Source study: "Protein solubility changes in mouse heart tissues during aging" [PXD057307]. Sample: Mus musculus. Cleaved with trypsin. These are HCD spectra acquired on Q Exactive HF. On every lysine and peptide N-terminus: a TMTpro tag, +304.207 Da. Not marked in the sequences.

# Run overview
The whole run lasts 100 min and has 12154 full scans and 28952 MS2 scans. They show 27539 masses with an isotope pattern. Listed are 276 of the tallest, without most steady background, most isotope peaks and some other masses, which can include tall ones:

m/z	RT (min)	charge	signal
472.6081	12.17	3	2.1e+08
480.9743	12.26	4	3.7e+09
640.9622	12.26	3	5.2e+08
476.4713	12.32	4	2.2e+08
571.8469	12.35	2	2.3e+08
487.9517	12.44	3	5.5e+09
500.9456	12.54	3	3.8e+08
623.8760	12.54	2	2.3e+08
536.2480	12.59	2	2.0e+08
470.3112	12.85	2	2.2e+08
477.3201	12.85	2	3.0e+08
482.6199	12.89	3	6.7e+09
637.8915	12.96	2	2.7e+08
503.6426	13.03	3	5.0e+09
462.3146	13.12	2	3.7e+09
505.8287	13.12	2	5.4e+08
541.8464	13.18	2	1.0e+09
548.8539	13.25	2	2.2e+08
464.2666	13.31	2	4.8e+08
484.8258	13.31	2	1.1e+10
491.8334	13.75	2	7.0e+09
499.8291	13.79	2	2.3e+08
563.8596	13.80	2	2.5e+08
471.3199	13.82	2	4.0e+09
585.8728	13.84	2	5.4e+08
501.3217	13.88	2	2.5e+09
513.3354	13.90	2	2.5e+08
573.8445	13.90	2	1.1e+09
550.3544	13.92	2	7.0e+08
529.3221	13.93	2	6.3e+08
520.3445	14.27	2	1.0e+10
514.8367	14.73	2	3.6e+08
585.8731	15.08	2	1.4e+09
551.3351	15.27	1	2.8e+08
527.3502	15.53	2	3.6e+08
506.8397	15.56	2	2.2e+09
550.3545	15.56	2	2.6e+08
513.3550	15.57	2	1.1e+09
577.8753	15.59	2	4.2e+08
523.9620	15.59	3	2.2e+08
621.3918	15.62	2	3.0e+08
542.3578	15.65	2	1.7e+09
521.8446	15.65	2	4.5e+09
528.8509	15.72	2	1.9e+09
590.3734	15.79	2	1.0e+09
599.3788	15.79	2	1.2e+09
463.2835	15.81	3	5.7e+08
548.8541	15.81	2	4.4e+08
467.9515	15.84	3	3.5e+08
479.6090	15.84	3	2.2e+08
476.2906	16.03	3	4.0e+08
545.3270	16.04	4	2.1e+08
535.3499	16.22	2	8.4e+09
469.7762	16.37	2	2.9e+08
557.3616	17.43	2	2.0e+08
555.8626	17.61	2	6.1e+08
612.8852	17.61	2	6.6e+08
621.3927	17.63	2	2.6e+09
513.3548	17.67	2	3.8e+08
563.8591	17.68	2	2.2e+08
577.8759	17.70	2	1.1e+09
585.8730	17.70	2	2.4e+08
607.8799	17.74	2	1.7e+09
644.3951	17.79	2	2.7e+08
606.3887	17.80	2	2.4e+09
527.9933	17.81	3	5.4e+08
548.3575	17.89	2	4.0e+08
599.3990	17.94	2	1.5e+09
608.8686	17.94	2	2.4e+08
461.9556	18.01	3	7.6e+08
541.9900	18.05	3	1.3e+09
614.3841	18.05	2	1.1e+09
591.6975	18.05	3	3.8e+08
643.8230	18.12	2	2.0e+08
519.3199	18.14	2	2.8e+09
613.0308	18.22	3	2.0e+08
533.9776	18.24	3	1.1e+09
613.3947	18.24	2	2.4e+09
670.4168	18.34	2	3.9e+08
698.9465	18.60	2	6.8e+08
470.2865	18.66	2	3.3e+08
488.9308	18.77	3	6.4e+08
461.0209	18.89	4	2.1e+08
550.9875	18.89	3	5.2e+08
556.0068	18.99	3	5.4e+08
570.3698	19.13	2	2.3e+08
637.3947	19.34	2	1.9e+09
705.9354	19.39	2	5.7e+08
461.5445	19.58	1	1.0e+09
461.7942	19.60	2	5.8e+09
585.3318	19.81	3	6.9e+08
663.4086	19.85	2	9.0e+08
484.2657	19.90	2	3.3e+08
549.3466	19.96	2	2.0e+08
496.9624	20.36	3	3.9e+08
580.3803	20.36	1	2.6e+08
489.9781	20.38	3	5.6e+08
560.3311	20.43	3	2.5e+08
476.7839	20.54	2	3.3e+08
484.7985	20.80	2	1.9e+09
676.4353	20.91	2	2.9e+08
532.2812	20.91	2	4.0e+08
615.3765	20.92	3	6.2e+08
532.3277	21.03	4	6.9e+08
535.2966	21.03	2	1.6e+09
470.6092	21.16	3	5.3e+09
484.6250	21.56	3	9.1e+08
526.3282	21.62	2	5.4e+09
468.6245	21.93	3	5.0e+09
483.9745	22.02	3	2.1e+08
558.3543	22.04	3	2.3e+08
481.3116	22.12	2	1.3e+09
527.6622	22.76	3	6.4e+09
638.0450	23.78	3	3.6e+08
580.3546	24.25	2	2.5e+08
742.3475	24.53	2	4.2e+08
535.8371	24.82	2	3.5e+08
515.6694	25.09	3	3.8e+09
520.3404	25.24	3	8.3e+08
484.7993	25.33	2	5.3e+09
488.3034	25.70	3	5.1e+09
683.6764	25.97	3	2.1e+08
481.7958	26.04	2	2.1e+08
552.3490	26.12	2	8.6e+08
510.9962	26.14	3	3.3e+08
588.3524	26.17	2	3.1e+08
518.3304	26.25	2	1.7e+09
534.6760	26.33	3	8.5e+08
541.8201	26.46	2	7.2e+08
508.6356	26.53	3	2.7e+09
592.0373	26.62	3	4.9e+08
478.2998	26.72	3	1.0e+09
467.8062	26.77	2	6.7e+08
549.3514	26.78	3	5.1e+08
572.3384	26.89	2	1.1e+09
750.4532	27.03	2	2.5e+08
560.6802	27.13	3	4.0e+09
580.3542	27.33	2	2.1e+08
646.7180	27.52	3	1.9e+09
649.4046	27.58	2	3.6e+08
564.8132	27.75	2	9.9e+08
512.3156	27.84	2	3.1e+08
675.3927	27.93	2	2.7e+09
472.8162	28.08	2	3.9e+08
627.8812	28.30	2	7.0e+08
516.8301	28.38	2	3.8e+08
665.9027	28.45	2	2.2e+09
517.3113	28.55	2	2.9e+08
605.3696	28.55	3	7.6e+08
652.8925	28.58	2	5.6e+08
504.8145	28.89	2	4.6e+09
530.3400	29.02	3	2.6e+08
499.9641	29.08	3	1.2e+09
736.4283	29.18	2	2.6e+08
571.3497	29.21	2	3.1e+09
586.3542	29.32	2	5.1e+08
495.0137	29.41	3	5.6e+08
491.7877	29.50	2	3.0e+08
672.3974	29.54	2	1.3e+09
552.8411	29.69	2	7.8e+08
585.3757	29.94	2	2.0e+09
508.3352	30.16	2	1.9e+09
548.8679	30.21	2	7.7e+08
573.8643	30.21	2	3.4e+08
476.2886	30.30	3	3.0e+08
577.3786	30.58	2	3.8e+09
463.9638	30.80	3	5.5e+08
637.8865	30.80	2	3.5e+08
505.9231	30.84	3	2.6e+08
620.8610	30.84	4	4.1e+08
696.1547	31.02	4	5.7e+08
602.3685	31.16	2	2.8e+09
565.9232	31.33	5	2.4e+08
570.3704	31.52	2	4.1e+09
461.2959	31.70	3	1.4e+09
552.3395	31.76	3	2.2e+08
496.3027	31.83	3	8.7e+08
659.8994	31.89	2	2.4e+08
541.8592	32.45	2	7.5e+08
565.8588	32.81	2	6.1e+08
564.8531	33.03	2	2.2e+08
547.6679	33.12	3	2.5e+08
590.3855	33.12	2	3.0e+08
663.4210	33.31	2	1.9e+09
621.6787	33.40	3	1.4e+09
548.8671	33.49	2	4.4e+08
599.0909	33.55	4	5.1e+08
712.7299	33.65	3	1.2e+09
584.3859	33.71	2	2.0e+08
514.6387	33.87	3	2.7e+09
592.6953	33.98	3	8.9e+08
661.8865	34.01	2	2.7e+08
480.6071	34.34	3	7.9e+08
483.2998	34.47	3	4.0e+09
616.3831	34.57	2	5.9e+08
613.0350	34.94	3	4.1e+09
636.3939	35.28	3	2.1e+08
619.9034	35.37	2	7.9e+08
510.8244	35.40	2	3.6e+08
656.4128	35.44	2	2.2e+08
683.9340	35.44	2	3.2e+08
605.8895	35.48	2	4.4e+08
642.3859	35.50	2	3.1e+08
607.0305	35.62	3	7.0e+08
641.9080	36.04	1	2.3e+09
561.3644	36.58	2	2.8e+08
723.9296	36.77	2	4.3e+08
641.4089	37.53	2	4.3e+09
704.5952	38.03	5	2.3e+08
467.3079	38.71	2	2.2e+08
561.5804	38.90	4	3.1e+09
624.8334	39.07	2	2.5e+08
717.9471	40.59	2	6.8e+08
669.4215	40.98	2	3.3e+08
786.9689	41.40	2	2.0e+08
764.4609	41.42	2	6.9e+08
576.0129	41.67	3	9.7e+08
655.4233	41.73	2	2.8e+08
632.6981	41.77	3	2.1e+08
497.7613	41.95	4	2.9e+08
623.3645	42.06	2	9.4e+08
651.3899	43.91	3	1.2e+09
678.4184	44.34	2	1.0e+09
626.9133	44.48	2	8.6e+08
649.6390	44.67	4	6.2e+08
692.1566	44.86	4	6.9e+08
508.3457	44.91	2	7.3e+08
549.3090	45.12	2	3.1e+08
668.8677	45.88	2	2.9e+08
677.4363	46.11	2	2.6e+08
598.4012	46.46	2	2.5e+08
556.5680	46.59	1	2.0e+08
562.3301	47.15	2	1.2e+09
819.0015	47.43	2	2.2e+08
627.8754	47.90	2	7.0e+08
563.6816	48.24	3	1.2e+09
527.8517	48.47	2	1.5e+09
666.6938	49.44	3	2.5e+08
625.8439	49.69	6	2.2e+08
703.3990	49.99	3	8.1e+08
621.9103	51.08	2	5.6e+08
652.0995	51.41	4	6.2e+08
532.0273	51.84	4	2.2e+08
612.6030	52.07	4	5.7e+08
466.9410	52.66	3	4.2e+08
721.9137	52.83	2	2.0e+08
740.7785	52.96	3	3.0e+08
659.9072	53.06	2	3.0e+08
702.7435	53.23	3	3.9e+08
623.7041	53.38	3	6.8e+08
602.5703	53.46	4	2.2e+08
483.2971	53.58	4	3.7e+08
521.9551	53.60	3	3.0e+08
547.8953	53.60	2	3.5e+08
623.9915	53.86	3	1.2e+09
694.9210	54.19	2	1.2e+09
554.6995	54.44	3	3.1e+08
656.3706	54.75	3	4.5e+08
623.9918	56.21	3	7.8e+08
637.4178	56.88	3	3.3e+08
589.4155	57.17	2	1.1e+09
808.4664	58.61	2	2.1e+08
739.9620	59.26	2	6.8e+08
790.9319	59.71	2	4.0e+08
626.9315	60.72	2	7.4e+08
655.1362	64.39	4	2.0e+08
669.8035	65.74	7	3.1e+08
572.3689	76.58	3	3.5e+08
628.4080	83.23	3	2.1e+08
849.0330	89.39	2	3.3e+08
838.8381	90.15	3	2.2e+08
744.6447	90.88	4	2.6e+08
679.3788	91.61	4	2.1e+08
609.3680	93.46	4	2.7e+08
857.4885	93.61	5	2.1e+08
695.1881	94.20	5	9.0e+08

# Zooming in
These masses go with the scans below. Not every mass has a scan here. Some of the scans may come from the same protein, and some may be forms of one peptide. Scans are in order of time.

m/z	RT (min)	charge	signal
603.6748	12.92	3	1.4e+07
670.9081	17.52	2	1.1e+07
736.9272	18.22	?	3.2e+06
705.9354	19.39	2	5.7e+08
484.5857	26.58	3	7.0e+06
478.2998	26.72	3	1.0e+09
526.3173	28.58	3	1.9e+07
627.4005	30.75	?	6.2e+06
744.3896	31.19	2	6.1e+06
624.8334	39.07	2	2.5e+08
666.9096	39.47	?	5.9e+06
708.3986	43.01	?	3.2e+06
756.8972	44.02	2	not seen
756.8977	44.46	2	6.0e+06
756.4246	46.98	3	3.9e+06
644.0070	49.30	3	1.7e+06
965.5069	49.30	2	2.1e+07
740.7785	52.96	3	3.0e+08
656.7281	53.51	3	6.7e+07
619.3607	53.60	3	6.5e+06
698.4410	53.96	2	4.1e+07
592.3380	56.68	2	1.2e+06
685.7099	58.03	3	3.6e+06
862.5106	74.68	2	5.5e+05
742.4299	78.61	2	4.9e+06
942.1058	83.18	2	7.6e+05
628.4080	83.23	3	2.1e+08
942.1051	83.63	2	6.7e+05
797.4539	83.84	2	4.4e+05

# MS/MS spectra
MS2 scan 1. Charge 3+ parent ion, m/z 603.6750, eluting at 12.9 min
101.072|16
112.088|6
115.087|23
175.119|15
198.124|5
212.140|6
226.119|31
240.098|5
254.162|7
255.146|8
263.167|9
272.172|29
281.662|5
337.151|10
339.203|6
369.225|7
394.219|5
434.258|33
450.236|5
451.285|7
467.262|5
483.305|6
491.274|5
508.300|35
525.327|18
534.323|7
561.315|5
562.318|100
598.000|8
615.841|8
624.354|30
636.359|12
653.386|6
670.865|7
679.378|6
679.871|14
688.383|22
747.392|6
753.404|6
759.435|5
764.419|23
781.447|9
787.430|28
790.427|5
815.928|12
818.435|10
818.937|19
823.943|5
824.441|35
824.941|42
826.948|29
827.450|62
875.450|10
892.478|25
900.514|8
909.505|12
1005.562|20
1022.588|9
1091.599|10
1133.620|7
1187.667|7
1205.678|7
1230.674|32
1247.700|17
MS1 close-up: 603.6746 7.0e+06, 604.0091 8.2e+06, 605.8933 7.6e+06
Marked peaks:
- 175.119: y1 +R
- 272.172: y2 +P
- 525.327: y4 +PR
- 263.167: y4^2
- 653.386: y5 +Q
- 781.447: y6 +Q
- 909.505: y7 +Q
- 1022.588: y8 +L
- 1247.700: y10 +PQ
- 624.354: y10^2
- 688.383: y11^2 +Q
- 434.258: b1 +E
- 562.318: b2 +Q
- 787.430: b4 +PQ
- 900.514: b5 +L
- 254.162: y2-18
- 255.146: y2-17
- 508.300: y4-17
- 636.359: y5-17
- 764.419: y6-17
- 892.478: y7-17
- 1005.562: y8-17
- 1133.620: y9-17
- 1230.674: y10-17
- 615.841: y10-17^2
- 679.871: y11-17^2
- 534.323: a2
- 759.435: a4
- 598.000: prec-17^3
- 198.124: int. QP-28
- 226.119: int. QP
- 339.203: int. PQL
- 467.262: int. QPQL
- 101.072: imm Q
- 112.088: imm R-17
Shortlist:
1. EQPQLQQQPRPR [99%]
Source protein: Hydroxysteroid dehydrogenase-like protein 2 (Hsdl2, Q2TPA8)

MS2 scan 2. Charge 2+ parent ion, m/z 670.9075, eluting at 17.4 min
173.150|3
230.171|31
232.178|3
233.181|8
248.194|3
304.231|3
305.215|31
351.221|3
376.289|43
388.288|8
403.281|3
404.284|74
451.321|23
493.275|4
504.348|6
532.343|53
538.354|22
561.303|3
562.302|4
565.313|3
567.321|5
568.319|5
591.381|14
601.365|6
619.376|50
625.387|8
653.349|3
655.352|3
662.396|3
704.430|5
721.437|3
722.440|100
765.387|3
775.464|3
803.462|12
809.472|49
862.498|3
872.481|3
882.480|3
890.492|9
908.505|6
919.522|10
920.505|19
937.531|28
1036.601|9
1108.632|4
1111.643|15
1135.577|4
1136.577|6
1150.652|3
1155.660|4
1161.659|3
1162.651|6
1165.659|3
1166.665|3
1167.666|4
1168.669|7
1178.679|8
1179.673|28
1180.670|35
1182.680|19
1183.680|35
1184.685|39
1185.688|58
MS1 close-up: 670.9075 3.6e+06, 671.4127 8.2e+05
Marked peaks:
- 451.321: y1 +K
- 538.354: y2 +S
- 625.387: y3 +S
- 722.440: y4 +P
- 809.472: y5 +S
- 937.531: y6 +Q
- 404.284: b1 +V
- 532.343: b2 +Q
- 619.376: b3 +S
- 803.462: b5 +PS
- 890.492: b6 +S
- 704.430: y4-18
- 919.522: y6-18
- 920.505: y6-17
- 601.365: b3-18
- 872.481: b6-18
- 376.289: a1
- 504.348: a2
- 591.381: a3
- 775.464: a5
- 862.498: a6
- 662.396: prec-17^2
- 305.215: whole tag
Shortlist:
1. VQSPSSK [99%]
Source protein: Mitoguardin 2 (Miga2, Q8BK03)

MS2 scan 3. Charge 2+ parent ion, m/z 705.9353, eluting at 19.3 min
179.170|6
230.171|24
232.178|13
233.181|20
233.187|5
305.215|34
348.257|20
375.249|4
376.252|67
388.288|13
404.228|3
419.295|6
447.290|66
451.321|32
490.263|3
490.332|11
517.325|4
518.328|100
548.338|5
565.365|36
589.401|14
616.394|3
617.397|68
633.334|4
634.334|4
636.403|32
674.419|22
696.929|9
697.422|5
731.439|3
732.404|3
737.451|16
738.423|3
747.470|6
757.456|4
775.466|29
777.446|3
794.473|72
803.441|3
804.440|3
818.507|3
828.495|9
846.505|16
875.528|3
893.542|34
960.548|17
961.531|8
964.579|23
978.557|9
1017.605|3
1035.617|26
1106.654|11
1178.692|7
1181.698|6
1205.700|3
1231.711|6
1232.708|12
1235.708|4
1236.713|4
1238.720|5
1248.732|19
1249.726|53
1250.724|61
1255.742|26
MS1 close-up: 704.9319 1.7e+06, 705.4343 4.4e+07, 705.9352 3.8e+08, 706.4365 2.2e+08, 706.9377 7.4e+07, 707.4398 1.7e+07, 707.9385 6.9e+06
Marked peaks:
- 451.321: y1 +K
- 565.365: y2 +N
- 636.403: y3 +A
- 737.451: y4 +T
- 794.473: y5 +G
- 893.542: y6 +V
- 964.579: y7 +A
- 1035.617: y8 +A
- 376.252: b1 +A
- 447.290: b2 +A
- 518.328: b3 +A
- 617.397: b4 +V
- 674.419: b5 +G
- 775.466: b6 +T
- 846.505: b7 +A
- 960.548: b8 +N
- 548.338: y2-17
- 777.446: y5-17
- 875.528: y6-18
- 1017.605: y8-18
- 757.456: b6-18
- 828.495: b7-18
- 348.257: a1
- 419.295: a2
- 490.332: a3
- 589.401: a4
- 747.470: a6
- 818.507: a7
- 696.929: prec-18^2
- 697.422: prec-17^2
- 305.215: whole tag
Shortlist:
1. AAAVGTANK [99%]
Source protein: Vinculin (Vcl, Q64727)

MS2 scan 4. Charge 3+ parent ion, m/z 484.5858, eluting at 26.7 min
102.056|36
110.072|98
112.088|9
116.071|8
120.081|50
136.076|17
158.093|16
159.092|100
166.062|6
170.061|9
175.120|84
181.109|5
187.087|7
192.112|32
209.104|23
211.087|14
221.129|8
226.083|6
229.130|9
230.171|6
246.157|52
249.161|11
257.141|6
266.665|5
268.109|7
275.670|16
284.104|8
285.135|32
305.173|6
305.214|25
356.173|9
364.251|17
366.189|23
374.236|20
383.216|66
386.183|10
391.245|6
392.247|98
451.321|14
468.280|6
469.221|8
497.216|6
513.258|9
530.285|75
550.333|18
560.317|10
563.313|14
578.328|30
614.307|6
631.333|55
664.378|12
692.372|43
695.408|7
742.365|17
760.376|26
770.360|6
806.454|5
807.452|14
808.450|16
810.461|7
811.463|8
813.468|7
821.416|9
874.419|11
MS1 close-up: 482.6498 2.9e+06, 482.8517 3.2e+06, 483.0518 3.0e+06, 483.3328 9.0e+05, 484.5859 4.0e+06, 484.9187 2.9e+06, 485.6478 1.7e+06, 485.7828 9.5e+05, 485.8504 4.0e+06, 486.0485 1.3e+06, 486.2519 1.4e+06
Marked peaks:
- 175.120: y1 +R
- 246.157: y2 +A
- 383.216: y3 +H
- 192.112: y3^2
- 530.285: y4 +F
- 631.333: y5 +T
- 760.376: y6 +E
- 874.419: y7 +N
- 392.247: b1 +S
- 578.328: b2 +W
- 692.372: b3 +N
- 821.416: b4 +E
- 158.093: y1-17
- 229.130: y2-17
- 366.189: y3-17
- 513.258: y4-17
- 614.307: y5-17
- 742.365: y6-18
- 560.317: b2-18
- 364.251: a1
- 550.333: a2
- 664.378: a3
- 181.109: int. HA-28
- 209.104: int. HA
- 257.141: int. FH-28
- 285.135: int. FH
- 356.173: int. FHA
- 386.183: int. TFH
- 102.056: imm E
- 110.072: imm H
- 112.088: imm R-17
- 120.081: imm F
- 159.092: imm W
- 305.214: whole tag
Shortlist:
1. SWNETFHAR [99%]
Source protein: ATP synthase peripheral stalk subunit d, mitochondrial (Atp5pd, Q9DCX2)

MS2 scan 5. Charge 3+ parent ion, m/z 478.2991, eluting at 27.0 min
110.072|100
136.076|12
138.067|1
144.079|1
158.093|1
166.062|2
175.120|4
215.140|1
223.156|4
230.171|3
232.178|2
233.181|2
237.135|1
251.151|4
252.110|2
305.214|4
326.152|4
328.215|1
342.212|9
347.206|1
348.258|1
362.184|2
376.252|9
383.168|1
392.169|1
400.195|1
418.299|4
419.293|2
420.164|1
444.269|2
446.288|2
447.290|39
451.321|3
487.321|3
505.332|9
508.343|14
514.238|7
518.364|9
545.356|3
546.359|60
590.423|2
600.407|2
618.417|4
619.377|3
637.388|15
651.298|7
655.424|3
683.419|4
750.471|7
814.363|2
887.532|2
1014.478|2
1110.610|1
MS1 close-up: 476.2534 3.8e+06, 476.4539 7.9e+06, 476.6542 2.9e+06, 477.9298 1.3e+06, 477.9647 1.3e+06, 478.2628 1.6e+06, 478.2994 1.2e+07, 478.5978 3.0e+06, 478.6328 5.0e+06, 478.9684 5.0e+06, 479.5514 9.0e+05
Marked peaks:
- 451.321: y1 +K
- 508.343: y2 +G
- 637.388: y3 +E
- 750.471: y4 +L
- 887.532: y5 +H
- 444.269: y5^2
- 376.252: b1 +A
- 447.290: b2 +A
- 546.359: b3 +V
- 683.419: b4 +H
- 342.212: b4^2
- 619.377: y3-18
- 348.258: a1
- 419.293: a2
- 518.364: a3
- 655.424: a4
- 223.156: int. HL-28
- 237.135: int. VH
- 251.151: int. HL
- 110.072: imm H
- 305.214: whole tag
Shortlist:
1. AAVHLEGK [99%]
Source protein: Vinculin (Vcl, Q64727)

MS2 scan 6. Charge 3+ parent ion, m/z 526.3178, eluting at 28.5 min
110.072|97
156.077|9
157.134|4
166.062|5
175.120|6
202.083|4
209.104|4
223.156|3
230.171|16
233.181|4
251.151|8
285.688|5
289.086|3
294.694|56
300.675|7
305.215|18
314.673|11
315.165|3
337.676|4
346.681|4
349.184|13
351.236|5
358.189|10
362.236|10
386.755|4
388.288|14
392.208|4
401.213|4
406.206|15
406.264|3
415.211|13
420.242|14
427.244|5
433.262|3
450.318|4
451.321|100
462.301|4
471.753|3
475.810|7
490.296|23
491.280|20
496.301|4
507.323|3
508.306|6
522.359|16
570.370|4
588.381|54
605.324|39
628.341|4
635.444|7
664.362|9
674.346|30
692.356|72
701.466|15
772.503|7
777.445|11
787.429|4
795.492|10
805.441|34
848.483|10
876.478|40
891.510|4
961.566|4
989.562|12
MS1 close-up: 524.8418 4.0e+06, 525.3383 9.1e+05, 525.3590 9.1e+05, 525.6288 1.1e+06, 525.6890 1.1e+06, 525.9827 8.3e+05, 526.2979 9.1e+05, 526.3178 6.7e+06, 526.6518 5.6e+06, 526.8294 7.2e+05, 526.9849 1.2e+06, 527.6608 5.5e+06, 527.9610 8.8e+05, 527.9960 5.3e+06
Marked peaks:
- 451.321: y1 +K
- 522.359: y2 +A
- 635.444: y3 +L
- 420.242: b1 +D
- 491.280: b2 +A
- 628.341: b3 +H
- 314.673: b3^2
- 358.189: b4^2 +S
- 415.211: b5^2 +N
- 471.753: b6^2 +L
- 349.184: b4-18^2
- 406.206: b5-18^2
- 315.165: int. SNL
- 110.072: imm H
- 305.215: whole tag
Shortlist:
1. DAHSNLLAK [95%]
Source protein: Protein NipSnap homolog 2 (Nipsnap2, O55126)

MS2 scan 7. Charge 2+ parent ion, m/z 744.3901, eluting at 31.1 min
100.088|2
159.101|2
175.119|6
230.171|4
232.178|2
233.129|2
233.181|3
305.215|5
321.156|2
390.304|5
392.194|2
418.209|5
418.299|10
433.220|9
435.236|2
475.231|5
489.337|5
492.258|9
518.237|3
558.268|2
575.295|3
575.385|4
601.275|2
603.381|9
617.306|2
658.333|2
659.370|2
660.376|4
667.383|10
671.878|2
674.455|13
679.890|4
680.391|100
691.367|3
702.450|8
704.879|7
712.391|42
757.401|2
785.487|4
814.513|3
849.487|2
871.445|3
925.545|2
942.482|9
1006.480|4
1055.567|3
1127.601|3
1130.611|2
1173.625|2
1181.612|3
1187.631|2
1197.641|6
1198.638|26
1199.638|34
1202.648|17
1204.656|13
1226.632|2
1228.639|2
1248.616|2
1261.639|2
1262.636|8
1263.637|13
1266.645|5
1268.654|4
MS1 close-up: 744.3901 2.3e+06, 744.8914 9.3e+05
Marked peaks:
- 175.119: y1 +R
- 435.236: y3 +PY
- 492.258: y4 +G
- 418.299: b1 +L
- 489.337: b2 +A
- 603.381: b3 +N
- 702.450: b4 +V
- 849.487: b5 +M[Oxidation]
- 321.156: y2-17
- 418.209: y3-17
- 475.231: y4-17
- 575.295: y5-64
- 1006.480: y9-64
- 785.487: b5-64
- 390.304: a1
- 575.385: a3
- 674.455: a4
- 712.391: prec-64^2
- 305.215: whole tag
Shortlist:
1. LANVM[Oxidation]M[Oxidation]GPYR [99%]
Source protein: Vinculin (Vcl, Q64727)

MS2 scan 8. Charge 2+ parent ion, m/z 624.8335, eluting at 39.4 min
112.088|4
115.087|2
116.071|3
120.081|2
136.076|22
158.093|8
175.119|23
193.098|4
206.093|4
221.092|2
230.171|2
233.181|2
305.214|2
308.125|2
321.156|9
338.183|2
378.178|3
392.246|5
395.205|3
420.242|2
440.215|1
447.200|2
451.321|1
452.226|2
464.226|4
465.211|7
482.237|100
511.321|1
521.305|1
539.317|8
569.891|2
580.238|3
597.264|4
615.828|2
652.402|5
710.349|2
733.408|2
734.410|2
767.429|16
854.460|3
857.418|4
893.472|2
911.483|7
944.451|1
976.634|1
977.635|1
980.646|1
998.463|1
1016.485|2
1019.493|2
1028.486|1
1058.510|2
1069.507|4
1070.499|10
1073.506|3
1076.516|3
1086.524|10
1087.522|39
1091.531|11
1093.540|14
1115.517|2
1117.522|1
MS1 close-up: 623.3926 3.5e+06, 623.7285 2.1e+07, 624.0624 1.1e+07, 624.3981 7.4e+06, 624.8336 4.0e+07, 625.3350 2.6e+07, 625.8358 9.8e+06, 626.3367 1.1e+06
Marked peaks:
- 175.119: y1 +R
- 338.183: y2 +Y
- 395.205: y3 +G
- 482.237: y4 +S
- 597.264: y5 +D
- 710.349: y6 +L
- 857.418: y7 +F
- 392.246: b1 +S
- 539.317: b2 +F
- 652.402: b3 +L
- 767.429: b4 +D
- 854.460: b5 +S
- 911.483: b6 +G
- 158.093: y1-17
- 321.156: y2-17
- 378.178: y3-17
- 464.226: y4-18
- 465.211: y4-17
- 580.238: y5-17
- 521.305: b2-18
- 893.472: b6-18
- 511.321: a2
- 615.828: prec-18^2
- 193.098: int. GY-28
- 221.092: int. GY
- 308.125: int. SGY
- 112.088: imm R-17
- 120.081: imm F
- 136.076: imm Y
- 305.214: whole tag
Shortlist:
1. SFLDSGYR [99%]
Source protein: Vinculin (Vcl, Q64727)

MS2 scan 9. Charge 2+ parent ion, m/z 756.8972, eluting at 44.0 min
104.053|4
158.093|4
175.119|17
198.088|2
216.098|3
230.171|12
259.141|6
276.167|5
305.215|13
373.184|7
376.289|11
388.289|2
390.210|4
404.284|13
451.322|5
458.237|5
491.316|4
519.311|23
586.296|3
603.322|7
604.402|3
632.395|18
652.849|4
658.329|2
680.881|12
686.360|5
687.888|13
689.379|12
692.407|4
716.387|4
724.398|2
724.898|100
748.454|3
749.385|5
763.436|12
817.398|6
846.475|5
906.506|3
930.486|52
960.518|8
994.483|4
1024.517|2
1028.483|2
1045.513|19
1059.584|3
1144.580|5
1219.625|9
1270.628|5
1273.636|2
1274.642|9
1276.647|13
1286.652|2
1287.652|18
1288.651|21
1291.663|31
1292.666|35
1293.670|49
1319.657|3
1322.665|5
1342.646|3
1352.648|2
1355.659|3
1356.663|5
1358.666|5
Marked peaks:
- 175.119: y1 +R
- 276.167: y2 +T
- 390.210: y3 +N
- 603.322: y5 +NV
- 994.483: y8 +LMM[Oxidation]
- 404.284: b1 +V
- 519.311: b2 +D
- 632.395: b3 +L
- 763.436: b4 +M
- 1024.517: b6 +M[Oxidation]N
- 158.093: y1-17
- 259.141: y2-17
- 373.184: y3-17
- 586.296: y5-17
- 686.360: y6-64
- 817.398: y7-64
- 930.486: y8-64
- 1045.513: y9-64
- 846.475: b5-64
- 960.518: b6-64
- 1059.584: b7-64
- 1219.625: b8-18
- 376.289: a1
- 491.316: a2
- 604.402: a3
- 724.898: prec-64^2
- 104.053: imm M
- 305.215: whole tag
Shortlist:
1. VDLMM[Oxidation]NVNTR [98%]
Source protein: Hydroxysteroid dehydrogenase-like protein 2 (Hsdl2, Q2TPA8)

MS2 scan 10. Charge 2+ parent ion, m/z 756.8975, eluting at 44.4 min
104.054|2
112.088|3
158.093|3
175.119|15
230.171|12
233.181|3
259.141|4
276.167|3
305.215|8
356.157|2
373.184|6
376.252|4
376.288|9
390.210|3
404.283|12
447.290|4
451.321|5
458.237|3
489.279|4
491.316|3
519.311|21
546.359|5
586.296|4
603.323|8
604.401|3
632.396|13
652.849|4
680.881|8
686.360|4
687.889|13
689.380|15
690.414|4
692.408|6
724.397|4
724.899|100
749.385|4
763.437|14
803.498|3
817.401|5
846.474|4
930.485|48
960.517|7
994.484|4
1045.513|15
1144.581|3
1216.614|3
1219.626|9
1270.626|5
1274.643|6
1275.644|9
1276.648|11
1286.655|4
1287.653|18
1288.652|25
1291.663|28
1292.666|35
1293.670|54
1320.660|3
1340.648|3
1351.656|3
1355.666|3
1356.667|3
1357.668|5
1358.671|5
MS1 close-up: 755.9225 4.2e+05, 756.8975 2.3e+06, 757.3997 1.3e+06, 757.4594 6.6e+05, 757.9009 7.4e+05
Same precursor as scan 9 and at about the same time. The peaks in common include scan 9's b2, b3, b4, y1, y2, y3, y5 and y8.
Marked peaks:
- 175.119: y1 +R
- 276.167: y2 +T
- 390.210: y3 +N
- 489.279: y4 +V
- 603.323: y5 +N
- 994.484: y8 +LMM[Oxidation]
- 404.283: b1 +V
- 519.311: b2 +D
- 632.396: b3 +L
- 763.437: b4 +M
- 158.093: y1-17
- 259.141: y2-17
- 373.184: y3-17
- 586.296: y5-17
- 686.360: y6-64
- 817.401: y7-64
- 930.485: y8-64
- 1045.513: y9-64
- 846.474: b5-64
- 960.517: b6-64
- 1219.626: b8-18
- 1320.660: b9-18
- 376.288: a1
- 491.316: a2
- 604.401: a3
- 724.899: prec-64^2
- 104.054: imm M
- 112.088: imm R-17
- 305.215: whole tag
Shortlist:
1. VDLMM[Oxidation]NVNTR [98%]
Source protein: Hydroxysteroid dehydrogenase-like protein 2 (Hsdl2, Q2TPA8)

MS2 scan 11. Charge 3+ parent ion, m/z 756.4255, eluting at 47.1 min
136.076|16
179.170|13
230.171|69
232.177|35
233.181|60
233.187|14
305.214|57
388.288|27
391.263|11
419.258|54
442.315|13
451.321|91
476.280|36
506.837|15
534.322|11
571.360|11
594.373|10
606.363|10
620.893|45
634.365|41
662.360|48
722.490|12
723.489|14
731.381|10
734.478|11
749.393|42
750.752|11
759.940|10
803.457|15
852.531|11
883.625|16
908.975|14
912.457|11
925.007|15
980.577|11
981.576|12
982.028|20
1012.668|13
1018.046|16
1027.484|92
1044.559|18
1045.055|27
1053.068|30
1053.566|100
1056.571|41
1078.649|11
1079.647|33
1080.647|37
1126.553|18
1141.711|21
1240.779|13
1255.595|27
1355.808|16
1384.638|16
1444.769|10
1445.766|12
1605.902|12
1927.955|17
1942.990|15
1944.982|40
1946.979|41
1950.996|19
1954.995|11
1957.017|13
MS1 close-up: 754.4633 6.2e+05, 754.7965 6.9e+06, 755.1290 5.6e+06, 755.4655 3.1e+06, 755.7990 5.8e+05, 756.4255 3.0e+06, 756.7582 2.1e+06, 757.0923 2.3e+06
Marked peaks:
- 451.321: y1 +K
- 883.625: y2 +K
- 442.315: y2^2
- 1012.668: y3 +E
- 506.837: y3^2
- 1141.711: y4 +E
- 571.360: y4^2
- 1240.779: y5 +V
- 620.893: y5^2
- 1355.808: y6 +D
- 759.940: y7^2 +Y
- 1605.902: y8 +S
- 803.457: y8^2
- 925.007: y10^2 +GW
- 419.258: b1 +N
- 476.280: b2 +G
- 662.360: b3 +W
- 749.393: b4 +S
- 912.457: b5 +Y
- 1027.484: b6 +D
- 1126.553: b7 +V
- 1255.595: b8 +E
- 1384.638: b9 +E
- 908.975: b10^2 +K
- 731.381: b4-18
- 391.263: a1
- 634.365: a3
- 750.752: prec-17^3
- 136.076: imm Y
- 305.214: whole tag
Shortlist:
1. NGWSYDVEEKK [99%]
Source protein: NADH dehydrogenase [ubiquinone] iron-sulfur protein 4, mitochondrial (Ndufs4, Q9CXZ1)

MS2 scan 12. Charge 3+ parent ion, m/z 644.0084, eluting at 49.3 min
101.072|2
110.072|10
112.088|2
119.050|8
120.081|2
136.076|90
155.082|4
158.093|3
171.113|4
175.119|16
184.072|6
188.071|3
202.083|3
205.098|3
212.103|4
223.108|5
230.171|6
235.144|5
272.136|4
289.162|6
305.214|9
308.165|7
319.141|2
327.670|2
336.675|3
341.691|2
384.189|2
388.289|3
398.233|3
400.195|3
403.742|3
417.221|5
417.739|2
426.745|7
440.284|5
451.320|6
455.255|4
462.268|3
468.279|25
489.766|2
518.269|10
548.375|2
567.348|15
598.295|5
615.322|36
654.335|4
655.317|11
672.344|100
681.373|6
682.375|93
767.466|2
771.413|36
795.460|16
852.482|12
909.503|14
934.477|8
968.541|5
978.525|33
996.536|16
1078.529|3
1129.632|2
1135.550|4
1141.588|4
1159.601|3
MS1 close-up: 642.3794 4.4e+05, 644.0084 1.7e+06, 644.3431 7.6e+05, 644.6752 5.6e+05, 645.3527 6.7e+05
Marked peaks:
- 175.119: y1 +R
- 289.162: y2 +N
- 417.221: y3 +Q
- 518.269: y4 +T
- 615.322: y5 +P
- 308.165: y5^2
- 672.344: y6 +G
- 336.675: y6^2
- 771.413: y7 +V
- 934.477: y8 +Y
- 1078.529: y10 +GS
- 1135.550: y11 +G
- 468.279: b1 +Y
- 567.348: b2 +V
- 682.375: b3 +D
- 795.460: b4 +L
- 852.482: b5 +G
- 909.503: b6 +G
- 996.536: b7 +S
- 1159.601: b8 +Y
- 158.093: y1-17
- 272.136: y2-17
- 400.195: y3-17
- 598.295: y5-17
- 654.335: y6-18
- 655.317: y6-17
- 327.670: y6-18^2
- 978.525: b7-18
- 1141.588: b8-18
- 440.284: a1
- 767.466: a4
- 968.541: a7
- 155.082: int. GP
- 171.113: int. LG
- 184.072: int. GGS-18
- 202.083: int. GGS
- 384.189: int. GPTQ
- 101.072: imm Q
- 112.088: imm R-17
- 136.076: imm Y
- 305.214: whole tag
Shortlist:
1. YVDLGGSYVGPTQNR [99%]
Source protein: Amine oxidase [flavin-containing] B (Maob, Q8BW75)

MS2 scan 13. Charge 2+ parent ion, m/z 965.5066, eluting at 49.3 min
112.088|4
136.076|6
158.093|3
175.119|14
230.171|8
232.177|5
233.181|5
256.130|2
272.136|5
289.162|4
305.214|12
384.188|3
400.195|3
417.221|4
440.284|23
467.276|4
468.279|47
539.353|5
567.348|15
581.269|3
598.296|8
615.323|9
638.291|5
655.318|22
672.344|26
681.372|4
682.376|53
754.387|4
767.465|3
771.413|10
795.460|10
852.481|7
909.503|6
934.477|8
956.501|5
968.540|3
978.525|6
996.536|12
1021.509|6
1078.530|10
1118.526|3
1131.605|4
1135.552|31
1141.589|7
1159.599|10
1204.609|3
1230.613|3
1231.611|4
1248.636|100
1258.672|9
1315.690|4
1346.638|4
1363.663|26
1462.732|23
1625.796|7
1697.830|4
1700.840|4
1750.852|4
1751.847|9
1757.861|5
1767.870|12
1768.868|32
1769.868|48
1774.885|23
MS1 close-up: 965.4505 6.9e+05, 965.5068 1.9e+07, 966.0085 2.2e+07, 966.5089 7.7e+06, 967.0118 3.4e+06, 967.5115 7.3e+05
Same neutral mass as scan 12, at another charge and at about the same time. The peaks in common include that scan's y2, y3, y5, y6, y7, y8, y10 and y11.
Marked peaks:
- 175.119: y1 +R
- 289.162: y2 +N
- 417.221: y3 +Q
- 615.323: y5 +PT
- 672.344: y6 +G
- 771.413: y7 +V
- 934.477: y8 +Y
- 1021.509: y9 +S
- 1078.530: y10 +G
- 1135.552: y11 +G
- 1248.636: y12 +L
- 1363.663: y13 +D
- 1462.732: y14 +V
- 468.279: b1 +Y
- 567.348: b2 +V
- 682.376: b3 +D
- 795.460: b4 +L
- 852.481: b5 +G
- 909.503: b6 +G
- 996.536: b7 +S
- 1159.599: b8 +Y
- 1258.672: b9 +V
- 1315.690: b10 +G
- 158.093: y1-17
- 272.136: y2-17
- 400.195: y3-17
- 598.296: y5-17
- 655.318: y6-17
- 754.387: y7-17
- 1118.526: y11-17
- 1231.611: y12-17
- 1346.638: y13-17
- 978.525: b7-18
- 1141.589: b8-18
- 440.284: a1
- 539.353: a2
- 767.465: a4
- 968.540: a7
- 1131.605: a8
- 956.501: prec-18^2
- 256.130: int. GPT
- 384.188: int. GPTQ
- 112.088: imm R-17
- 136.076: imm Y
- 305.214: whole tag
Shortlist:
1. YVDLGGSYVGPTQNR [99%]
Source protein: Amine oxidase [flavin-containing] B (Maob, Q8BW75)

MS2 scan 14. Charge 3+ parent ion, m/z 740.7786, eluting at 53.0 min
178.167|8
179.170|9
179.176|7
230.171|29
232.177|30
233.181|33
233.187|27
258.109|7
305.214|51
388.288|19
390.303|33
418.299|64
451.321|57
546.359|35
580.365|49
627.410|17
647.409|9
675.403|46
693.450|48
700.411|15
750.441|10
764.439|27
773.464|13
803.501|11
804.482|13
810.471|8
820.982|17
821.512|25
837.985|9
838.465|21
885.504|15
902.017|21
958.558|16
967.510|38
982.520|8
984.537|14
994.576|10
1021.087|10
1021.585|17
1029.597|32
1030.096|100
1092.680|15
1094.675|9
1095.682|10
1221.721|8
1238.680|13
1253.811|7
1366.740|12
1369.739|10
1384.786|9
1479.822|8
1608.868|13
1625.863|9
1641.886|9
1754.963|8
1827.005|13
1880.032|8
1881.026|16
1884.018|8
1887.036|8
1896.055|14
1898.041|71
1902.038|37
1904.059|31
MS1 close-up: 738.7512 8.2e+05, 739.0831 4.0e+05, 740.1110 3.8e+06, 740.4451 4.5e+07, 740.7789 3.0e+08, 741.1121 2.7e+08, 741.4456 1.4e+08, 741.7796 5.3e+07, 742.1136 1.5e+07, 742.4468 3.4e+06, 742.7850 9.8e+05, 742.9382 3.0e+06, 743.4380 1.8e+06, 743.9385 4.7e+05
Marked peaks:
- 451.321: y1 +K
- 580.365: y2 +E
- 693.450: y3 +L
- 821.512: y4 +Q
- 1253.811: y5 +K
- 627.410: y5^2
- 773.464: y7^2 +YE
- 837.985: y8^2 +E
- 902.017: y9^2 +Q
- 418.299: b1 +I
- 546.359: b2 +Q
- 675.403: b3 +E
- 838.465: b4 +Y
- 967.510: b5 +E
- 700.411: b6^2 +K
- 764.439: b7^2 +Q
- 820.982: b8^2 +L
- 885.504: b9^2 +E
- 803.501: y4-18
- 804.482: y4-17
- 390.303: a1
- 647.409: a3
- 810.471: a4
- 258.109: int. QE
- 305.214: whole tag
Shortlist:
1. IQEYEKQLEK [99%]
Source protein: ATP synthase peripheral stalk subunit d, mitochondrial (Atp5pd, Q9DCX2)

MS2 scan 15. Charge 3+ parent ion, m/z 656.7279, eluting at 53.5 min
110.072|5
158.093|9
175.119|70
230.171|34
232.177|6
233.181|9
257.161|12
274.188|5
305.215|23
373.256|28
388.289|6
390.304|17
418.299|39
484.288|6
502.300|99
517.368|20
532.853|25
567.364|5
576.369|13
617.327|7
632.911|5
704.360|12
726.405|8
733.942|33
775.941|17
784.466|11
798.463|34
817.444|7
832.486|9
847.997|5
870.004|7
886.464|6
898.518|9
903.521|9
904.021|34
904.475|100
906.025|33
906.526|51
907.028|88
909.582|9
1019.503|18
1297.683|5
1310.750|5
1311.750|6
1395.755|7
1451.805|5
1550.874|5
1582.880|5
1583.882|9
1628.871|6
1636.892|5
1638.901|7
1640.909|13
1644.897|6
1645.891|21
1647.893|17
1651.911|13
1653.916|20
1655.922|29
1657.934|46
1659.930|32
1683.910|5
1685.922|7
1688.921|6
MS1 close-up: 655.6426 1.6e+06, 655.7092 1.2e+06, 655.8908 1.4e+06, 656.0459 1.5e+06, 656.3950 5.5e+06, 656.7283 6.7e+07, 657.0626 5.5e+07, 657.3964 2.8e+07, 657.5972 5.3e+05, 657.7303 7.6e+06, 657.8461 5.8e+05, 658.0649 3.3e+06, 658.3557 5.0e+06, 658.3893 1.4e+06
Marked peaks:
- 175.119: y1 +R
- 274.188: y2 +V
- 373.256: y3 +V
- 502.300: y4 +E
- 617.327: y5 +D
- 704.360: y6 +S
- 817.444: y7 +L
- 904.475: y8 +S
- 1019.503: y9 +D
- 1451.805: y10 +K
- 726.405: y10^2
- 1550.874: y11 +V
- 775.941: y11^2
- 418.299: b1 +I
- 517.368: b2 +V
- 532.853: b4^2 +KD
- 576.369: b5^2 +S
- 632.911: b6^2 +L
- 733.942: b8^2 +SD
- 798.463: b9^2 +E
- 847.997: b10^2 +V
- 158.093: y1-17
- 257.161: y2-17
- 484.288: y4-18
- 886.464: y8-18
- 567.364: b5-18^2
- 390.304: a1
- 305.215: whole tag
Shortlist:
1. IVKDSLSDEVVR [99%]
Source protein: Hydroxysteroid dehydrogenase-like protein 2 (Hsdl2, Q2TPA8)

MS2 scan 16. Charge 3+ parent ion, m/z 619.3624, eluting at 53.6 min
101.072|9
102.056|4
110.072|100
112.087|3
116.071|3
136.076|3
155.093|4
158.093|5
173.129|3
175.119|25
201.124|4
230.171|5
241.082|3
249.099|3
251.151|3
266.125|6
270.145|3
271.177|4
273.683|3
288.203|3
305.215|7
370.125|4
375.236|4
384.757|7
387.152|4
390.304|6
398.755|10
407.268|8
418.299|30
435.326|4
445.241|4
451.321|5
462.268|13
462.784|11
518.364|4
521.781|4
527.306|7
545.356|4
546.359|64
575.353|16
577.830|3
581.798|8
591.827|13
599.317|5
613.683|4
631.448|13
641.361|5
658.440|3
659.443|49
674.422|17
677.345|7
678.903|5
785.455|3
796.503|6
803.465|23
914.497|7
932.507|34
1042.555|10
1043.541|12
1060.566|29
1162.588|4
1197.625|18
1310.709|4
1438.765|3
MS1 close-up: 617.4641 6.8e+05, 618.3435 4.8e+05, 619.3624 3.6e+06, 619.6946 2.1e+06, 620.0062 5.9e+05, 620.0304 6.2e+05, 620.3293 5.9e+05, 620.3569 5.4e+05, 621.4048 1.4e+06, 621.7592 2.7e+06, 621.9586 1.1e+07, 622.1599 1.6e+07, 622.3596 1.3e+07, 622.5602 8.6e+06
Marked peaks:
- 175.119: y1 +R
- 288.203: y2 +L
- 375.236: y3 +S
- 462.268: y4 +S
- 575.353: y5 +L
- 674.422: y6 +V
- 803.465: y7 +E
- 932.507: y8 +E
- 1060.566: y9 +Q
- 1197.625: y10 +H
- 599.317: y10^2
- 1310.709: y11 +I
- 1438.765: y12 +Q
- 418.299: b1 +I
- 546.359: b2 +Q
- 659.443: b3 +I
- 796.503: b4 +H
- 398.755: b4^2
- 462.784: b5^2 +Q
- 527.306: b6^2 +E
- 591.827: b7^2 +E
- 641.361: b8^2 +V
- 158.093: y1-17
- 271.177: y2-17
- 445.241: y4-17
- 785.455: y7-18
- 914.497: y8-18
- 1042.555: y9-18
- 1043.541: y9-17
- 521.781: y9-18^2
- 390.304: a1
- 518.364: a2
- 631.448: a3
- 613.683: prec-17^3
- 173.129: int. LS-28
- 201.124: int. LS
- 251.151: int. IH
- 266.125: int. HQ
- 387.152: int. QEE
- 101.072: imm Q
- 102.056: imm E
- 110.072: imm H
- 112.087: imm R-17
- 305.215: whole tag
Shortlist:
1. IQIHQEEVLSSLR [99%]
Source protein: Nesprin-1 (Syne1, Q6ZWR6)

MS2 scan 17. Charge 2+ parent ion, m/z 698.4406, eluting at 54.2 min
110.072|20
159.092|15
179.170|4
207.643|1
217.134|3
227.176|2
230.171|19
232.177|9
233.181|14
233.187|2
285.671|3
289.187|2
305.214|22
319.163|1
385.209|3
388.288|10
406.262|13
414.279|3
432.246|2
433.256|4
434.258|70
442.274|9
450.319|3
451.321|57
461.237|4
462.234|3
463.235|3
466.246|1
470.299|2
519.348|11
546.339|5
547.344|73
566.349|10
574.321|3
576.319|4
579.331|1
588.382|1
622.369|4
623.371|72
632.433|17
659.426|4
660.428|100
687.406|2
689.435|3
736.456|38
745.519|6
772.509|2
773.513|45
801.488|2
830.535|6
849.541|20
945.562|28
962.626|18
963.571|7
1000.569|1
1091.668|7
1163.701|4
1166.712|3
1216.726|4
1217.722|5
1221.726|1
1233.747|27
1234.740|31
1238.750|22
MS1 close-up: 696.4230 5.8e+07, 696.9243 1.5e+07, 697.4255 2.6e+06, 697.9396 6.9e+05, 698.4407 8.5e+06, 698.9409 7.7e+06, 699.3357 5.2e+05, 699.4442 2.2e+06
Marked peaks:
- 451.321: y1 +K
- 566.349: y2 +D
- 623.371: y3 +G
- 736.456: y4 +I
- 849.541: y5 +L
- 962.626: y6 +L
- 434.258: b1 +E
- 547.344: b2 +L
- 660.428: b3 +L
- 773.513: b4 +I
- 830.535: b5 +G
- 945.562: b6 +D
- 406.262: a1
- 519.348: a2
- 632.433: a3
- 745.519: a4
- 689.435: prec-18^2
- 227.176: int. LL
- 305.214: whole tag
Shortlist:
1. ELLIGDK [99%]
Source protein: Periostin (Postn, Q62009)

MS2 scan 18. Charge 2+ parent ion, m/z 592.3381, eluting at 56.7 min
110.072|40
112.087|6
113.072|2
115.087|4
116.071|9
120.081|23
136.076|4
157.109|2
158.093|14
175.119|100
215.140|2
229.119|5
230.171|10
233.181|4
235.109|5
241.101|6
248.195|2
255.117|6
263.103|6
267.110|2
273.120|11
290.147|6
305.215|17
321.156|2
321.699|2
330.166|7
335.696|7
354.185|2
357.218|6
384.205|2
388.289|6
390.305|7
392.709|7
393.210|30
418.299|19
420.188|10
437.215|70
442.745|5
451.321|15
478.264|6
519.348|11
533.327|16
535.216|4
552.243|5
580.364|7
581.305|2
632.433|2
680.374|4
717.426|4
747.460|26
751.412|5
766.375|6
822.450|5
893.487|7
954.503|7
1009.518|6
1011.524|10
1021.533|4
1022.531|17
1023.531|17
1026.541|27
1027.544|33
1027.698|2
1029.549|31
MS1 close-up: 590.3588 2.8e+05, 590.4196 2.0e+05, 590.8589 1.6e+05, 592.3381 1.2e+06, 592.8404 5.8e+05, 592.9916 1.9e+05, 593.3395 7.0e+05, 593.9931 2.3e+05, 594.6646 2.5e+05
Marked peaks:
- 175.119: y1 +R
- 290.147: y2 +D
- 437.215: y3 +F
- 552.243: y4 +D
- 766.375: y6 +TL
- 418.299: b1 +L
- 519.348: b2 +T
- 632.433: b3 +L
- 747.460: b4 +D
- 157.109: y1-18
- 158.093: y1-17
- 273.120: y2-17
- 420.188: y3-17
- 535.216: y4-17
- 390.305: a1
- 215.140: int. TL
- 229.119: int. LD
- 235.109: int. DF-28
- 263.103: int. DF
- 330.166: int. TLD
- 112.087: imm R-17
- 120.081: imm F
- 305.215: whole tag
Shortlist:
1. LTLDFDR [99%]
Source protein: Carboxypeptidase N subunit 2 (Cpn2, Q9DBB9)
Looks chimeric with: LDHDVAAAVSGVYR, 3+, precursor 592.99. Ions: b2 533.327, y5 581.305, y6 680.374, y7 751.412, y8 822.450, y9 893.487

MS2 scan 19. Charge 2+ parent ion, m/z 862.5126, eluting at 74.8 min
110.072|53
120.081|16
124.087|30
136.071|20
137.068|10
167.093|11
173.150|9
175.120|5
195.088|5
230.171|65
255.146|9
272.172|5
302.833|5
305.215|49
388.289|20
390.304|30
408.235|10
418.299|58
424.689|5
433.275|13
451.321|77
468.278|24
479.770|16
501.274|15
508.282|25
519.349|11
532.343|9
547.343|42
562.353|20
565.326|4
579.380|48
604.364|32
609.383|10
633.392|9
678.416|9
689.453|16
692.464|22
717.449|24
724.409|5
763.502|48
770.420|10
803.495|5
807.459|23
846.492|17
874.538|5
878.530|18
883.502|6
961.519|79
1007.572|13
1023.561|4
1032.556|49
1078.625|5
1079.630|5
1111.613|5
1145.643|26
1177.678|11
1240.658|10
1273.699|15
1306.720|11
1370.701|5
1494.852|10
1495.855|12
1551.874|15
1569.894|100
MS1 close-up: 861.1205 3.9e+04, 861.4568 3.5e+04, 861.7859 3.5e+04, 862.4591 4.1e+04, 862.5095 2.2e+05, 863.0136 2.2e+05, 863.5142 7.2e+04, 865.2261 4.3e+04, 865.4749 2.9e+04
Marked peaks:
- 451.321: y1 +K
- 579.380: y2 +Q
- 692.464: y3 +L
- 763.502: y4 +A
- 878.530: y5 +D
- 1007.572: y6 +E
- 1177.678: y8 +GL
- 1306.720: y9 +E
- 418.299: b1 +L
- 547.343: b2 +E
- 604.364: b3 +G
- 717.449: b4 +L
- 846.492: b5 +E
- 961.519: b6 +D
- 1032.556: b7 +A
- 1145.643: b8 +L
- 1273.699: b9 +Q
- 562.353: y2-17
- 390.304: a1
- 519.349: a2
- 689.453: a4
- 305.215: whole tag
Shortlist:
1. LEGLEDALQK [99%]
Source protein: Keratin, type II cytoskeletal 6A (KRT6A, P02538, Homo sapiens) (or a close relative), a common contaminant
Looks chimeric with: QVTLGAFGHEEEVISNPLSPR, 3+, precursor 862.13. Ions: y1 175.120, y2 272.172, b2 532.343, b3 633.392, y7 770.420, b5 803.495, b6 874.538, y8 883.502, b8 1078.625, y10 1111.613, y11 1240.658

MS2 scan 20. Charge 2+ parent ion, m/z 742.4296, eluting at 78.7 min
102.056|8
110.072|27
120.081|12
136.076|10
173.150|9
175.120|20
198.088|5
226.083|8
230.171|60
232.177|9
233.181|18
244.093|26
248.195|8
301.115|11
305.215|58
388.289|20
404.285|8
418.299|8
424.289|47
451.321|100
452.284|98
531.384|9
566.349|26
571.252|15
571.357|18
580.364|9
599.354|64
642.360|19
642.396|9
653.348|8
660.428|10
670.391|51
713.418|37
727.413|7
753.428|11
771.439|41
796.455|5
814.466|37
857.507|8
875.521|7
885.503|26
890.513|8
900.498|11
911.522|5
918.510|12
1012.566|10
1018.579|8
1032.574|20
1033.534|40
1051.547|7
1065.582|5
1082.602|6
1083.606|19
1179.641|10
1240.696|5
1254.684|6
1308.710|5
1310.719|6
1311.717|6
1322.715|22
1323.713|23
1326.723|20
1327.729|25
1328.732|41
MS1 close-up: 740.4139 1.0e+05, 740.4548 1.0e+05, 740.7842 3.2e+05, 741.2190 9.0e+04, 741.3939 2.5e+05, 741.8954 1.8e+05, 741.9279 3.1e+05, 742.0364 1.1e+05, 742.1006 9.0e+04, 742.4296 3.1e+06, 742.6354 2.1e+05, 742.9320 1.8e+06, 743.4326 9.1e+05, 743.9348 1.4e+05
Marked peaks:
- 451.321: y1 +K
- 566.349: y2 +D
- 713.418: y3 +F
- 814.466: y4 +T
- 885.503: y5 +A
- 1032.574: y6 +F
- 452.284: b1 +F
- 599.354: b2 +F
- 670.391: b3 +A
- 771.439: b4 +T
- 918.510: b5 +F
- 1033.534: b6 +D
- 796.455: y4-18
- 753.428: b4-18
- 900.498: b5-18
- 424.289: a1
- 571.357: a2
- 642.396: a3
- 890.513: a5
- 120.081: imm F
- 305.215: whole tag
Shortlist:
1. FFATFDK [99%]
Source protein: Calsequestrin-2 (Casq2, O09161)

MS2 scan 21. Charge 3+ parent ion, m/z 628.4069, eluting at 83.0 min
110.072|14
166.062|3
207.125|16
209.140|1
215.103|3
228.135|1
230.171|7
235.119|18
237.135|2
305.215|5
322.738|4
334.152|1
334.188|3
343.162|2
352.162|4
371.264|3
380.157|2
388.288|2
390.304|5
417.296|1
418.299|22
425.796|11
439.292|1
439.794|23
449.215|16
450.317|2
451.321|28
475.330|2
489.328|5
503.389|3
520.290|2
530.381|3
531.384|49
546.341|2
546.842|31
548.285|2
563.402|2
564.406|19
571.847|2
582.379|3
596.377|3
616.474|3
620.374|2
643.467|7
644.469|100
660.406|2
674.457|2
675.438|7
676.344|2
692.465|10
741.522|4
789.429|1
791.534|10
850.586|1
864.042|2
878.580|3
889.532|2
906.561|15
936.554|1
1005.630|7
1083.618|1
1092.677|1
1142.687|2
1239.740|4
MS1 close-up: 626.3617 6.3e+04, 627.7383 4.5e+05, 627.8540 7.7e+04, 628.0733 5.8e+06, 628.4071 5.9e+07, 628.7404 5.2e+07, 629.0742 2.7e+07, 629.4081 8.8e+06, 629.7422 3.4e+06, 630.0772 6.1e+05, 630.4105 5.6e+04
Marked peaks:
- 451.321: y1 +K
- 564.406: y2 +L
- 692.465: y3 +Q
- 791.534: y4 +V
- 906.561: y5 +D
- 1005.630: y6 +V
- 1142.687: y7 +H
- 571.847: y7^2
- 1239.740: y8 +P
- 620.374: y8^2
- 418.299: b1 +L
- 531.384: b2 +I
- 644.469: b3 +L
- 741.522: b4 +P
- 878.580: b5 +H
- 439.794: b5^2
- 489.328: b6^2 +V
- 1092.677: b7 +D
- 546.842: b7^2
- 596.377: b8^2 +V
- 660.406: b9^2 +Q
- 674.457: y3-18
- 675.438: y3-17
- 889.532: y5-17
- 390.304: a1
- 503.389: a2
- 616.474: a3
- 850.586: a5
- 207.125: int. PH-28
- 209.140: int. HV-28
- 215.103: int. VD
- 228.135: int. VQ
- 235.119: int. PH
- 237.135: int. HV
- 334.188: int. PHV
- 343.162: int. DVQ
- 352.162: int. HVD
- 449.215: int. PHVD
- 548.285: int. PHVDV
- 676.344: int. PHVDVQ
- 110.072: imm H
- 305.215: whole tag
Shortlist:
1. LILPHVDVQLK [99%]
Source protein: Isocitrate dehydrogenase [NADP], mitochondrial (Idh2, P54071)

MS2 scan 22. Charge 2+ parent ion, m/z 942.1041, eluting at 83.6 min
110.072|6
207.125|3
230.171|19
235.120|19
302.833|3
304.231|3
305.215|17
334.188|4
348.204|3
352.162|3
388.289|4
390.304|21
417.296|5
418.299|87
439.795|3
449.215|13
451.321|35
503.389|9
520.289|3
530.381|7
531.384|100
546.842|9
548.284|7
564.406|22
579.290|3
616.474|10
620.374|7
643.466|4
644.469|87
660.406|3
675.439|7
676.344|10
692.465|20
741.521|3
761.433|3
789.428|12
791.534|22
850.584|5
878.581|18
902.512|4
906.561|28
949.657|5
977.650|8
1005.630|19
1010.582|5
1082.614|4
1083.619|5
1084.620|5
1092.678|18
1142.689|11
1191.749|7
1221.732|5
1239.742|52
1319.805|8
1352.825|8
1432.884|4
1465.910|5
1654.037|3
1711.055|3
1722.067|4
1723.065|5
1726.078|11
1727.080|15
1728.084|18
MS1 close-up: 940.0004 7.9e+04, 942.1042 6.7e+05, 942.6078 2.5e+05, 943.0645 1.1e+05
The same neutral mass as scan 21, in a different charge state. The peaks in common include scan 21's y2, y3, y4, y5, y6, y7, y8 and y8^2.
Marked peaks:
- 451.321: y1 +K
- 564.406: y2 +L
- 692.465: y3 +Q
- 791.534: y4 +V
- 906.561: y5 +D
- 1005.630: y6 +V
- 1142.689: y7 +H
- 1239.742: y8 +P
- 620.374: y8^2
- 1352.825: y9 +L
- 1465.910: y10 +I
- 418.299: b1 +L
- 531.384: b2 +I
- 644.469: b3 +L
- 741.521: b4 +P
- 878.581: b5 +H
- 439.795: b5^2
- 977.650: b6 +V
- 1092.678: b7 +D
- 546.842: b7^2
- 1191.749: b8 +V
- 1319.805: b9 +Q
- 660.406: b9^2
- 1432.884: b10 +L
- 675.439: y3-17
- 1221.732: y8-18
- 390.304: a1
- 503.389: a2
- 616.474: a3
- 850.584: a5
- 949.657: a6
- 207.125: int. PH-28
- 235.120: int. PH
- 334.188: int. PHV
- 348.204: int. LPH
- 352.162: int. HVD
- 449.215: int. PHVD
- 548.284: int. PHVDV
- 676.344: int. PHVDVQ
- 110.072: imm H
- 305.215: whole tag
Shortlist:
1. LILPHVDVQLK [99%]
Source protein: Isocitrate dehydrogenase [NADP], mitochondrial (Idh2, P54071)

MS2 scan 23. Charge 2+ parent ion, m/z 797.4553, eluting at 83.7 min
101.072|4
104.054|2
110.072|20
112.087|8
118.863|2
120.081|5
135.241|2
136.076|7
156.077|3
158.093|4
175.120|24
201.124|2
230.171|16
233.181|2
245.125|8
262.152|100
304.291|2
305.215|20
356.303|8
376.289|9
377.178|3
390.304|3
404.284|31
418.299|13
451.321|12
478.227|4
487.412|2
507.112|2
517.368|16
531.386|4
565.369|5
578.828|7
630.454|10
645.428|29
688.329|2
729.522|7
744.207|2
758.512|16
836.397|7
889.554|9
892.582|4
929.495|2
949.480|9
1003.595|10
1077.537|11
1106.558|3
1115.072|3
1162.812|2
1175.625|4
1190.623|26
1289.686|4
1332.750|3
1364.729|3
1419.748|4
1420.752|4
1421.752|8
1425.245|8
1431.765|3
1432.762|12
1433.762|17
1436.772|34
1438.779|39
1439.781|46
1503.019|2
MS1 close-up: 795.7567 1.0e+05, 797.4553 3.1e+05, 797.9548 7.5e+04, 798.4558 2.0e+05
Marked peaks:
- 175.120: y1 +R
- 262.152: y2 +S
- 377.178: y3 +D
- 478.227: y4 +T
- 836.397: y7 +MNL
- 949.480: y8 +L
- 1077.537: y9 +Q
- 1190.623: y10 +L
- 404.284: b1 +V
- 517.368: b2 +L
- 645.428: b3 +Q
- 758.512: b4 +L
- 889.554: b5 +M
- 1003.595: b6 +N
- 1332.750: b9 +LTD
- 158.093: y1-17
- 245.125: y2-17
- 688.329: y6-17
- 376.289: a1
- 101.072: imm Q
- 104.054: imm M
- 112.087: imm R-17
- 305.215: whole tag
Shortlist:
1. VLQLMNLTDSR [99%]
Source protein: Exportin-7 (Xpo7, Q9EPK7)

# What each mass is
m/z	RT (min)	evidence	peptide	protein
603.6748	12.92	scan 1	EQPQLQQQPRPR	Hsdl2
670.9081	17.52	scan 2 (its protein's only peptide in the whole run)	VQSPSSK	Miga2 (rests on one peptide)
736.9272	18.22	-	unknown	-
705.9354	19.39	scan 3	AAAVGTANK	Vcl
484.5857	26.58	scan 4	SWNETFHAR	Atp5pd
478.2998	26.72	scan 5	AAVHLEGK	Vcl
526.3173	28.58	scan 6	DAHSNLLAK	Nipsnap2
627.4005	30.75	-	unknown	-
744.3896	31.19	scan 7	LANVM[Oxidation]M[Oxidation]GPYR	Vcl
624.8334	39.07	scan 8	SFLDSGYR	Vcl
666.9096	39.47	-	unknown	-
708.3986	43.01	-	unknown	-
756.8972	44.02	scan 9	VDLMM[Oxidation]NVNTR	Hsdl2
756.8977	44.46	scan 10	VDLMM[Oxidation]NVNTR	Hsdl2
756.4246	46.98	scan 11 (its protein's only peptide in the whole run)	NGWSYDVEEKK	Ndufs4 (rests on one peptide)
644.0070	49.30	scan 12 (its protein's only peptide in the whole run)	YVDLGGSYVGPTQNR	Maob (rests on one peptide)
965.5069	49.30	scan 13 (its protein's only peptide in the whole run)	YVDLGGSYVGPTQNR	Maob (rests on one peptide)
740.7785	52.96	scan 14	IQEYEKQLEK	Atp5pd
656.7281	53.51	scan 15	IVKDSLSDEVVR	Hsdl2
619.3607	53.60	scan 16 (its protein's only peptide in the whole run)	IQIHQEEVLSSLR	Syne1 (rests on one peptide)
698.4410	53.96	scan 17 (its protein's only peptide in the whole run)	ELLIGDK	Postn (rests on one peptide)
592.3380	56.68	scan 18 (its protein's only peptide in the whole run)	LTLDFDR	Cpn2 (rests on one peptide)
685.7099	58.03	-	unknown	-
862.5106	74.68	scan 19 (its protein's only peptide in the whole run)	LEGLEDALQK	KRT6A of Homo sapiens (or a close relative), a contaminant (rests on one peptide)
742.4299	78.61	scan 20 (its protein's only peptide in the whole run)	FFATFDK	Casq2 (rests on one peptide)
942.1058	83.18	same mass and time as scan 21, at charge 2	LILPHVDVQLK	Idh2
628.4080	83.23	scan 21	LILPHVDVQLK	Idh2
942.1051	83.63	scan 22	LILPHVDVQLK	Idh2
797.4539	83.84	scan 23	VLQLMNLTDSR	Xpo7

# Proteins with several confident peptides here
- Scans 1, 9, 10 and 15: 3 peptides of Hydroxysteroid dehydrogenase-like protein 2 (Hsdl2, Q2TPA8). These scans cover residues 118-127, 351-362 and 388-399 of its 490 residues.
- Scans 3, 5, 7 and 8: 4 peptides of Vinculin (Vcl, Q64727). These scans cover residues 489-496, 529-538, 647-655 and 816-823 of its 1066 residues.
- Scans 4 and 14: 2 peptides of ATP synthase peripheral stalk subunit d, mitochondrial (Atp5pd, Q9DCX2). These scans cover residues 33-41 and 112-121 of its 161 residues.